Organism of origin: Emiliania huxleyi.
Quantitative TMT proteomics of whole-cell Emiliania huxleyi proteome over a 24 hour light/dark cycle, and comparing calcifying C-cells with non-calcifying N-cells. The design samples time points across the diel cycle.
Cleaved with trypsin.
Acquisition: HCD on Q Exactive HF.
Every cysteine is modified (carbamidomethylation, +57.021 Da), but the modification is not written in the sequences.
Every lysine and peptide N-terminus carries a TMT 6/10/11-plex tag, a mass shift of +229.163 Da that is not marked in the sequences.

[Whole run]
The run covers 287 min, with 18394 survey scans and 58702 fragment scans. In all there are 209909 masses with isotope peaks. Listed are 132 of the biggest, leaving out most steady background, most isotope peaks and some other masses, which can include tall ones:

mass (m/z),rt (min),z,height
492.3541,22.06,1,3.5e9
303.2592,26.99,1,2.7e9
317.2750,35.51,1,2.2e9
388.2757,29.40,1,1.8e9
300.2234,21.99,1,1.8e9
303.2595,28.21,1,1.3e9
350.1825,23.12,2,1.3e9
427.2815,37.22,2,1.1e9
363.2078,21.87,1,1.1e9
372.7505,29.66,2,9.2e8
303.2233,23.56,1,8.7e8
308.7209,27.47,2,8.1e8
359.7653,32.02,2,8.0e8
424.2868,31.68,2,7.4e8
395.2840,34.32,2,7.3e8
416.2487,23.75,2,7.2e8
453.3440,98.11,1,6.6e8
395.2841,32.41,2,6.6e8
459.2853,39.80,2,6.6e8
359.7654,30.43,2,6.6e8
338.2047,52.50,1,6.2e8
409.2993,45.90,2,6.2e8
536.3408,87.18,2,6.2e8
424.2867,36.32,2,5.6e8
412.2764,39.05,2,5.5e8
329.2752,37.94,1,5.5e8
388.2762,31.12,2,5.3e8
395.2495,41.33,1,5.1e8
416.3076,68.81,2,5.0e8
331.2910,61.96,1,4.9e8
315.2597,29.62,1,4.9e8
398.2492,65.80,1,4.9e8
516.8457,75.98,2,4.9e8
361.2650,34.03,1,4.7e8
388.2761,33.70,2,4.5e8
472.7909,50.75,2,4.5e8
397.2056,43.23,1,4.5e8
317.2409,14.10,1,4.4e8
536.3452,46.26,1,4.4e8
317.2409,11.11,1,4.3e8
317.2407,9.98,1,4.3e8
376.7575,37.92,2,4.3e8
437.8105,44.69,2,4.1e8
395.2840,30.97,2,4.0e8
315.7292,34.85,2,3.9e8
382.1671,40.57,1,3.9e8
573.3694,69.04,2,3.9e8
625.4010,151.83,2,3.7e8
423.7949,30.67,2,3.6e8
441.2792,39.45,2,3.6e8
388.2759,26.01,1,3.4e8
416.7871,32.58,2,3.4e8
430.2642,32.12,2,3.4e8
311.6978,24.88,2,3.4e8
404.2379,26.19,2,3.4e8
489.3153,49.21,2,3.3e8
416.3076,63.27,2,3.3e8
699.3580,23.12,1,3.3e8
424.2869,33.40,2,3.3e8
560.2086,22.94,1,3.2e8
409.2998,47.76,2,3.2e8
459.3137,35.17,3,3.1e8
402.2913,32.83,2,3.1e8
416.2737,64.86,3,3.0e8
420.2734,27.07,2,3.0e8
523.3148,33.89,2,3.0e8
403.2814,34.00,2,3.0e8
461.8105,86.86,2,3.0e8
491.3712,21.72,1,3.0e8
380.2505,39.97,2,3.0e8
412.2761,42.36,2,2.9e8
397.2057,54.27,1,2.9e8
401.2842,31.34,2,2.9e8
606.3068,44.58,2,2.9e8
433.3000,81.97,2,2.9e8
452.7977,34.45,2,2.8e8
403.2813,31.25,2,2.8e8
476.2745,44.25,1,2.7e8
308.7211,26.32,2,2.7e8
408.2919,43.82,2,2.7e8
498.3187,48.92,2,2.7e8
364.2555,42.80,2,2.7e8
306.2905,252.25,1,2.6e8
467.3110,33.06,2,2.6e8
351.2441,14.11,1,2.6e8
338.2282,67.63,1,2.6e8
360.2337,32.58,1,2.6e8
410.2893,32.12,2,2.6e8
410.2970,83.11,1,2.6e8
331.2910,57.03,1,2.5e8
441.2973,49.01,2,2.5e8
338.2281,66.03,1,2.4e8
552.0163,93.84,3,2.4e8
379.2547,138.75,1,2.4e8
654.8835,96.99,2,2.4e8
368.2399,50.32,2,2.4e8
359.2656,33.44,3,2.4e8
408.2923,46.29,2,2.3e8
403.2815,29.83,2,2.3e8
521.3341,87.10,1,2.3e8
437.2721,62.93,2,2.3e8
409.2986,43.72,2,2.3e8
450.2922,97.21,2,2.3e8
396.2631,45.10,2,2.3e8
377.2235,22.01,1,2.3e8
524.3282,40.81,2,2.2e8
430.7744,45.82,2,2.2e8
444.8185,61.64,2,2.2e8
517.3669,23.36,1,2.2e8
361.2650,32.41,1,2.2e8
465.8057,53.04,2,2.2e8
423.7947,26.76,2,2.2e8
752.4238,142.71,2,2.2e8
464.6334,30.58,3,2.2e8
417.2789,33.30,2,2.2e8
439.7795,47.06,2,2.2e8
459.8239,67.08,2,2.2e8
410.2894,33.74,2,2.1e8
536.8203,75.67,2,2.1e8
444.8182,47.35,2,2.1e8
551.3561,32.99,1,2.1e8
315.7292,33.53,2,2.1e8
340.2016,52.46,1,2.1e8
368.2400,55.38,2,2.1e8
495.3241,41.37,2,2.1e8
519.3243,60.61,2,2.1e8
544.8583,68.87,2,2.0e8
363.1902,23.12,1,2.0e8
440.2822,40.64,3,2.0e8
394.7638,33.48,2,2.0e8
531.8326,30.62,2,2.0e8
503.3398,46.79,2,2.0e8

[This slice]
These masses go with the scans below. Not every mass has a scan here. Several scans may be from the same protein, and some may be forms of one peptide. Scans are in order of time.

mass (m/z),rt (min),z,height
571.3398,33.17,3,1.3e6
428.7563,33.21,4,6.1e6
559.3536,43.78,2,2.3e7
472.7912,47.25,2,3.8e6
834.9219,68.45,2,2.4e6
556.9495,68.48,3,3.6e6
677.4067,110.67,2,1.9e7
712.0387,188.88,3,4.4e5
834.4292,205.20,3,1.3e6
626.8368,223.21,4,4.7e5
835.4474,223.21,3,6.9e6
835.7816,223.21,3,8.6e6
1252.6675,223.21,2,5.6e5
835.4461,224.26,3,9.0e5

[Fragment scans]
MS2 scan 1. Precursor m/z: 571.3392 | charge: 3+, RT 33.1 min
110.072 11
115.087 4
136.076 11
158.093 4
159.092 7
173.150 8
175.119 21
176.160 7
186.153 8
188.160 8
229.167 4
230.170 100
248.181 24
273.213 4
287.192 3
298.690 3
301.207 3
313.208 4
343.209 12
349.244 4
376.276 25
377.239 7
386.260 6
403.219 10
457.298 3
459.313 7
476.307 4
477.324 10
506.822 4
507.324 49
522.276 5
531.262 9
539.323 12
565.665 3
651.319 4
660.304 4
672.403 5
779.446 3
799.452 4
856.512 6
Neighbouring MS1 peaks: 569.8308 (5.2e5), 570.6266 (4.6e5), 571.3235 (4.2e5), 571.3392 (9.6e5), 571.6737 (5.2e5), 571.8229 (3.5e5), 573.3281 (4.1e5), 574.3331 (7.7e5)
Peaks accounted for:
Imm-H: 110.07
whole tag: 230.17
y(3)-H2O 2+: 298.69
a(1): 349.24
y(1): 376.28
b(1): 377.24
y(2)-H2O: 459.31
b(2): 476.31
y(2): 477.32
prec-NH3 3+: 565.67
b(4)-NH3: 672.40
Matches:
  FVGRPTGPGHTK: 0.90
From: Large ribosomal subunit protein uL15/eL18 domain-containing protein (EMIHUDRAFT_457670, R1EDW4)

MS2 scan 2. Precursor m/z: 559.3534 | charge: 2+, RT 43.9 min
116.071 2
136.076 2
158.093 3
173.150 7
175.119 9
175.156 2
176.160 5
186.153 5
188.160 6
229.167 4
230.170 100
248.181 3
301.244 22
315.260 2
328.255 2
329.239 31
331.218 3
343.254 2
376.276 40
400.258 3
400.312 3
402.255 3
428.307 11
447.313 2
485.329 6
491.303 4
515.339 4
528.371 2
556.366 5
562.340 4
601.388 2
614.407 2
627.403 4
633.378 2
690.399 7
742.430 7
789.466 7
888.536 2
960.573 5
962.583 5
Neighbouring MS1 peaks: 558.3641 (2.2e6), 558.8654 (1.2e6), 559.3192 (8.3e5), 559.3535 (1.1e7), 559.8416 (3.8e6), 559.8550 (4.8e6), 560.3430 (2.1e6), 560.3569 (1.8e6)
Peaks accounted for:
whole tag: 230.17
a(1): 301.24
b(1): 329.24
y(1): 376.28
a(2): 400.31
b(2): 428.31
b(3): 485.33
y(2): 491.30
a(4): 528.37
b(4): 556.37
y(3): 562.34
b(5): 627.40
y(4): 633.38
y(5): 690.40
b(6): 742.43
y(6): 789.47
Matches:
  VVGAADK: 0.99
From: Large ribosomal subunit protein uL15/eL18 domain-containing protein (EMIHUDRAFT_457670, R1EDW4)

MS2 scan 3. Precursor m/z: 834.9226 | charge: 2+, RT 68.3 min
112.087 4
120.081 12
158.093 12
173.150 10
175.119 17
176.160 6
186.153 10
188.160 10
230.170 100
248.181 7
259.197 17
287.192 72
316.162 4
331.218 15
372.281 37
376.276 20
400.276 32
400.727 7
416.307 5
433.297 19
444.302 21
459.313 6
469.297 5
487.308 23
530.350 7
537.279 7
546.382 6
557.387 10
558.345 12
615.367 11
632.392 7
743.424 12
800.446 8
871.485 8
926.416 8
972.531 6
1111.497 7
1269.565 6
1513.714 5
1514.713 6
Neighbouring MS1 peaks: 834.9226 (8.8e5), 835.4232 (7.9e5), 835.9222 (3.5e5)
Peaks accounted for:
Imm-R-NH3: 112.09
Imm-F: 120.08
y(1)-NH3: 158.09
y(1): 175.12
whole tag: 230.17
a(1): 259.20
b(1): 287.19
y(3)-NH3: 316.16
a(2): 372.28
b(2): 400.28
a(3): 459.31
b(3)-H2O: 469.30
b(3): 487.31
a(4): 530.35
y(5): 537.28
b(4): 558.35
b(5): 615.37
b(6): 743.42
b(7): 800.45
b(8): 871.49
y(9): 926.42
b(9): 972.53
y(11): 1111.50
y(13): 1269.57
Matches:
  GISAGQGATCGFGTR: 0.99
From: Large ribosomal subunit protein uL15/eL18 domain-containing protein (EMIHUDRAFT_457670, R1EDW4)

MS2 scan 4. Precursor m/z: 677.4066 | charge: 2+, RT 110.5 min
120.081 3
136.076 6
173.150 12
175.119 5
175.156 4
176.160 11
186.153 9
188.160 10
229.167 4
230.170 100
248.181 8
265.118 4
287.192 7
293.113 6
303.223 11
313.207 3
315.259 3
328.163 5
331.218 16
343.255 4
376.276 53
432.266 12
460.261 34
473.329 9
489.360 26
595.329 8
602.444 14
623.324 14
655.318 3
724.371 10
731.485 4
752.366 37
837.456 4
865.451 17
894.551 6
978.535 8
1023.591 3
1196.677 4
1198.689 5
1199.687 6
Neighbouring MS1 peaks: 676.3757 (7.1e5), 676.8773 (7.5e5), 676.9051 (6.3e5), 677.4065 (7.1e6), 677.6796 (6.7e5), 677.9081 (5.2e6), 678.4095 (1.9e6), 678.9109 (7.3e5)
Peaks accounted for:
Imm-Y: 136.08
whole tag: 230.17
int(EY-CO): 265.12
int(EY): 293.11
a(1): 303.22
b(1): 331.22
y(1): 376.28
a(2): 432.27
b(2): 460.26
y(2): 489.36
a(3): 595.33
y(3): 602.44
b(3): 623.32
a(4): 724.37
y(4): 731.49
b(4): 752.37
a(5): 837.46
b(5): 865.45
y(5): 894.55
b(6): 978.54
y(6): 1023.59
Matches:
  TEYEIIK: 0.99
From: Large ribosomal subunit protein uL15/eL18 domain-containing protein (EMIHUDRAFT_457670, R1EDW4)

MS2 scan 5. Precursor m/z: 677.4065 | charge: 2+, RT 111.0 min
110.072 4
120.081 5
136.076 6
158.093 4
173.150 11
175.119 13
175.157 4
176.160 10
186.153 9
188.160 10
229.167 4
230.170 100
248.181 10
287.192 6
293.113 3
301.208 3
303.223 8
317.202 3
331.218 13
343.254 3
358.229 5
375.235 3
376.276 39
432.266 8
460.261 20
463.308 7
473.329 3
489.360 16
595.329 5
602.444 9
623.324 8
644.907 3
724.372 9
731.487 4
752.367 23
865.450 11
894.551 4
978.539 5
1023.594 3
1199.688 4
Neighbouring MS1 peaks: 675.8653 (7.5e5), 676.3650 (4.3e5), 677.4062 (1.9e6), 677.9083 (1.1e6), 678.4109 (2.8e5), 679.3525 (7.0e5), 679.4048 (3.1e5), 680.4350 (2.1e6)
The same precursor as scan 4. The peaks in common include scan 4's b(5), b(6), y(1), y(2), y(3), y(4), y(5) and y(6).
Peaks accounted for:
Imm-Y: 136.08
whole tag: 230.17
int(EY): 293.11
a(1): 303.22
b(1): 331.22
y(1): 376.28
a(2): 432.27
b(2): 460.26
y(2): 489.36
a(3): 595.33
y(3): 602.44
b(3): 623.32
a(4): 724.37
y(4): 731.49
b(4): 752.37
b(5): 865.45
y(5): 894.55
b(6): 978.54
y(6): 1023.59
Matches:
  TEYEIIK: 0.99
From: Large ribosomal subunit protein uL15/eL18 domain-containing protein (EMIHUDRAFT_457670, R1EDW4)

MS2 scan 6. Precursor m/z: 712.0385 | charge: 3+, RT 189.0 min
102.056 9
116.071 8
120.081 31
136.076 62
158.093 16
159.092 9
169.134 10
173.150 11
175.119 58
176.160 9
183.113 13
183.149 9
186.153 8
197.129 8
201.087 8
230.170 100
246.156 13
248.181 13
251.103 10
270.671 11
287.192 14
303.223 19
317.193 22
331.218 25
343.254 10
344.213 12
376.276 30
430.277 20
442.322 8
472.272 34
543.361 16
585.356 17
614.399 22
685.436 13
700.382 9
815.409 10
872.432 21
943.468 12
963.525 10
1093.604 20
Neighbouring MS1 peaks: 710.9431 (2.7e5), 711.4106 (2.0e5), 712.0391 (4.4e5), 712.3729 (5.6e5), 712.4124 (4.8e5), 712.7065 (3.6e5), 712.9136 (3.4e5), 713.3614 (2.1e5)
Peaks accounted for:
Imm-E: 102.06
Imm-Y: 136.08
y(1)-NH3: 158.09
y(1): 175.12
int(AE): 201.09
whole tag: 230.17
y(2): 246.16
y(3): 317.19
b(1): 344.21
y(4): 430.28
b(2): 472.27
y(5): 543.36
b(3): 585.36
y(6): 614.40
y(7): 685.44
b(4): 700.38
b(5): 815.41
b(6): 872.43
b(7): 943.47
y(9): 963.53
Matches:
  NQLDDGAEVDYAALLAAR: 0.99
From: Large ribosomal subunit protein uL15/eL18 domain-containing protein (EMIHUDRAFT_457670, R1EDW4)

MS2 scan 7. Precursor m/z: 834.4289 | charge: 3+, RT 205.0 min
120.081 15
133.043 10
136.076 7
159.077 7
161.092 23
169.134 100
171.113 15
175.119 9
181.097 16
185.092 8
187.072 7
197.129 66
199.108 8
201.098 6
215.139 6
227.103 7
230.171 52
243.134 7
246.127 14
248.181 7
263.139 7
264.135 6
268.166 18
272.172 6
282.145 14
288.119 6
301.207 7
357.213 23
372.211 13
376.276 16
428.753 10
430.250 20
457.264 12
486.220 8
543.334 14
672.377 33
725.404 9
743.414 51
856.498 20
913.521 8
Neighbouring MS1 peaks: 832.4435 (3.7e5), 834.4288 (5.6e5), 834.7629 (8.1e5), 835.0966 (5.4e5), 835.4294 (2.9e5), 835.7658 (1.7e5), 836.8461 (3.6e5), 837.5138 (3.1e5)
Peaks accounted for:
Imm-C(cam): 133.04
y(2): 161.09
whole tag: 230.17
int(PVA): 268.17
int(TGE): 288.12
b(1): 301.21
y(4): 357.21
b(2): 430.25
int(PTTGE): 486.22
b(3): 543.33
b(4): 672.38
b(5)-H2O: 725.40
b(5): 743.41
b(6): 856.50
b(7): 913.52
Matches:
  AEIEALGGSCIELSPTTGEPVAA: 0.90
From: Large ribosomal subunit protein uL15/eL18 domain-containing protein (EMIHUDRAFT_457670, R1EDW4)

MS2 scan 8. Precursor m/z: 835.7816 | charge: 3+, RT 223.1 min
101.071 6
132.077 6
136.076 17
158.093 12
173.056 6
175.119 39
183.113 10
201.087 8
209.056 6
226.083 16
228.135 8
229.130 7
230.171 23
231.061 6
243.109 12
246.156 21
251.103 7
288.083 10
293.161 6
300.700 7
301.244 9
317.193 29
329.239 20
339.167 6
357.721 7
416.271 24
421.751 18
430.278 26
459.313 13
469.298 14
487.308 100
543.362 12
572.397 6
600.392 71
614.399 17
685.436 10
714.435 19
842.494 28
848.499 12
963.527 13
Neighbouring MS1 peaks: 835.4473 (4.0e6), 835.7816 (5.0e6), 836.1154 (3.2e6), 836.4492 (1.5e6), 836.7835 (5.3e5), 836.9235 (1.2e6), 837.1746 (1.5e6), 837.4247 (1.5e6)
Peaks accounted for:
Imm-Q: 101.07
Imm-Y: 136.08
y(1)-NH3: 158.09
int(DG): 173.06
y(1): 175.12
int(AE): 201.09
int(LN): 228.14
y(2)-NH3: 229.13
whole tag: 230.17
int(DD): 231.06
int(NQ): 243.11
y(2): 246.16
int(DDG): 288.08
a(1): 301.24
y(3): 317.19
b(1): 329.24
b(2): 416.27
y(4): 430.28
a(3): 459.31
b(3)-H2O: 469.30
b(3): 487.31
y(5): 543.36
a(4): 572.40
b(4): 600.39
y(6): 614.40
y(7): 685.44
b(5): 714.44
b(6): 842.49
y(8): 848.50
y(9): 963.53
Matches:
  VSALNQLDDGAEVDYAALLAAR picked at isotope +1: 0.99
From: Large ribosomal subunit protein uL15/eL18 domain-containing protein (EMIHUDRAFT_457670, R1EDW4)

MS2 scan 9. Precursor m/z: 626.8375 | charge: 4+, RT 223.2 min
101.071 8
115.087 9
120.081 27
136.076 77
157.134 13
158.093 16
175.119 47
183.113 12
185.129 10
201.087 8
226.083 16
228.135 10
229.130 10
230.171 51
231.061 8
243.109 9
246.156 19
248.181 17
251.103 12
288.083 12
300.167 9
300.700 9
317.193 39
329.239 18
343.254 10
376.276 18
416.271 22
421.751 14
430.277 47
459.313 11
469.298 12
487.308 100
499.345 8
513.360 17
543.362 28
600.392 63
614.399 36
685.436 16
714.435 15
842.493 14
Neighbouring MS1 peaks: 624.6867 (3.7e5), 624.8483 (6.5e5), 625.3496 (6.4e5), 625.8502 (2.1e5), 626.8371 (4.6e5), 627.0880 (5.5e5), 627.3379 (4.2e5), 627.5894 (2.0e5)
Relative to scan 6, the neutral mass is about 370.23 Da heavier. The peaks in common include that scan's y(1), y(2), y(3), y(4), y(5), y(6) and y(7). Moved by the same mass: that scan's b(1) to 714.44 (b(5) here), b(2) to 842.49 (b(6) here).
Peaks accounted for:
Imm-Q: 101.07
Imm-Y: 136.08
int(AL-CO): 157.13
y(1)-NH3: 158.09
y(1): 175.12
int(AL): 185.13
int(AE): 201.09
int(LN): 228.14
y(2)-NH3: 229.13
whole tag: 230.17
int(DD): 231.06
int(NQ): 243.11
y(2): 246.16
int(DDG): 288.08
y(3)-NH3: 300.17
y(3): 317.19
b(1): 329.24
b(2): 416.27
y(4): 430.28
a(3): 459.31
b(3)-H2O: 469.30
b(3): 487.31
y(5): 543.36
b(4): 600.39
y(6): 614.40
y(7): 685.44
b(5): 714.44
b(6): 842.49
Matches:
  VSALNQLDDGAEVDYAALLAAR: 0.99
From: Large ribosomal subunit protein uL15/eL18 domain-containing protein (EMIHUDRAFT_457670, R1EDW4)

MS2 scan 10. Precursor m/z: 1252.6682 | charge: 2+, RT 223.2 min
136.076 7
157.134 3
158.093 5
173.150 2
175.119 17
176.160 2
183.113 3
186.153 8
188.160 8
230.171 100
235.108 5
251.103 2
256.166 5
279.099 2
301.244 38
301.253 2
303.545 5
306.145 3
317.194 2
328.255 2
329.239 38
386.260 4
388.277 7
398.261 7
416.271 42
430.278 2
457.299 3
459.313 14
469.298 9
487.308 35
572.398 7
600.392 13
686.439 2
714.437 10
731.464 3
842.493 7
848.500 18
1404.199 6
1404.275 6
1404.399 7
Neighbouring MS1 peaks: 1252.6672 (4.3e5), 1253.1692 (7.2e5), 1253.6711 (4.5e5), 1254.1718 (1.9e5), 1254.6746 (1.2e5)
The same neutral mass as scan 9, in a different charge state and at about the same time. Shared peaks include scan 9's b(2), b(3), b(4), b(5), b(6), y(1), y(3) and y(4).
Peaks accounted for:
Imm-Y: 136.08
y(1)-NH3: 158.09
y(1): 175.12
whole tag: 230.17
int(YA): 235.11
int(DY-CO): 251.10
int(AAL): 256.17
int(DY): 279.10
a(1): 301.24
int(YAA): 306.15
y(3): 317.19
b(1): 329.24
a(2): 388.28
b(2)-H2O: 398.26
b(2): 416.27
y(4): 430.28
a(3): 459.31
b(3)-H2O: 469.30
b(3): 487.31
a(4): 572.40
b(4): 600.39
a(5): 686.44
b(5): 714.44
b(6): 842.49
y(8): 848.50
Matches:
  VSALNQLDDGAEVDYAALLAAR: 0.90
From: Large ribosomal subunit protein uL15/eL18 domain-containing protein (EMIHUDRAFT_457670, R1EDW4)

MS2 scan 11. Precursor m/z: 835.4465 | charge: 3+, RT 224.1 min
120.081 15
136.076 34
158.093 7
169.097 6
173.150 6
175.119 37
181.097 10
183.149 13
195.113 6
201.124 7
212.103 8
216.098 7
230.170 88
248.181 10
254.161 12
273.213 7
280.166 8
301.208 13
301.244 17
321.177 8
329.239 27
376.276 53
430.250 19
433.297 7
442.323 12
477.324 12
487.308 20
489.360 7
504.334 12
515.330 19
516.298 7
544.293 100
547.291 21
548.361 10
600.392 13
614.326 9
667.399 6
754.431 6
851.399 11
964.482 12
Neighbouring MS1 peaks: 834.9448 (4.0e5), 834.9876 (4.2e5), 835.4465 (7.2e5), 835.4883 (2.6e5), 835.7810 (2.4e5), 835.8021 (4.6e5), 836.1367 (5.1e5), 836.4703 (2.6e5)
The same neutral mass as scan 9, in a different charge state. The peaks in common include that scan's b(1), b(3), b(4) and y(1).
Peaks accounted for:
Imm-Y: 136.08
y(1)-NH3: 158.09
y(1): 175.12
whole tag: 230.17
a(1): 301.24
b(1): 329.24
b(3): 487.31
b(4): 600.39
Matches:
  VSALNQLDDGAEVDYAALLAAR: 0.60
From: Large ribosomal subunit protein uL15/eL18 domain-containing protein (EMIHUDRAFT_457670, R1EDW4), if the peptide is right

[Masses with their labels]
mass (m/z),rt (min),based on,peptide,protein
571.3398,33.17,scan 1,FVGRPTGPGHTK,Large ribosomal subunit protein uL15/eL18 domain-containing protein (R1EDW4)
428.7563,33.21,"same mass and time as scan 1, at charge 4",FVGRPTGPGHTK,Large ribosomal subunit protein uL15/eL18 domain-containing protein (R1EDW4)
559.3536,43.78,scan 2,VVGAADK,Large ribosomal subunit protein uL15/eL18 domain-containing protein (R1EDW4)
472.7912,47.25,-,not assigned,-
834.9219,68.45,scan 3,GISAGQGATCGFGTR,Large ribosomal subunit protein uL15/eL18 domain-containing protein (R1EDW4)
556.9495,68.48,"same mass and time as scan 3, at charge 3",GISAGQGATCGFGTR,Large ribosomal subunit protein uL15/eL18 domain-containing protein (R1EDW4)
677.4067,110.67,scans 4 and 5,TEYEIIK,Large ribosomal subunit protein uL15/eL18 domain-containing protein (R1EDW4)
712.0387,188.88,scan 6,NQLDDGAEVDYAALLAAR,Large ribosomal subunit protein uL15/eL18 domain-containing protein (R1EDW4)
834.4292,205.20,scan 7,AEIEALGGSCIELSPTTGEPVAA,Large ribosomal subunit protein uL15/eL18 domain-containing protein (R1EDW4)
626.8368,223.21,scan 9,VSALNQLDDGAEVDYAALLAAR,Large ribosomal subunit protein uL15/eL18 domain-containing protein (R1EDW4)
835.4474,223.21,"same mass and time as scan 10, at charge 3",VSALNQLDDGAEVDYAALLAAR,Large ribosomal subunit protein uL15/eL18 domain-containing protein (R1EDW4)
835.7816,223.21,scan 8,VSALNQLDDGAEVDYAALLAAR picked at isotope +1,Large ribosomal subunit protein uL15/eL18 domain-containing protein (R1EDW4)
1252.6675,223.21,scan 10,VSALNQLDDGAEVDYAALLAAR,Large ribosomal subunit protein uL15/eL18 domain-containing protein (R1EDW4)
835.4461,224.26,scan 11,VSALNQLDDGAEVDYAALLAAR (uncertain),"Large ribosomal subunit protein uL15/eL18 domain-containing protein (R1EDW4), if the peptide is right"

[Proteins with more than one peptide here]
- Scans 1, 2, 3, 4, 5, 6, 7, 8, 9 and 10: 7 peptides of Large ribosomal subunit protein uL15/eL18 domain-containing protein (EMIHUDRAFT_457670, R1EDW4). These scans cover residues 40-54, 82-122, 134-140 and 159-181 of its 181 residues. Scan 11 may belong here too.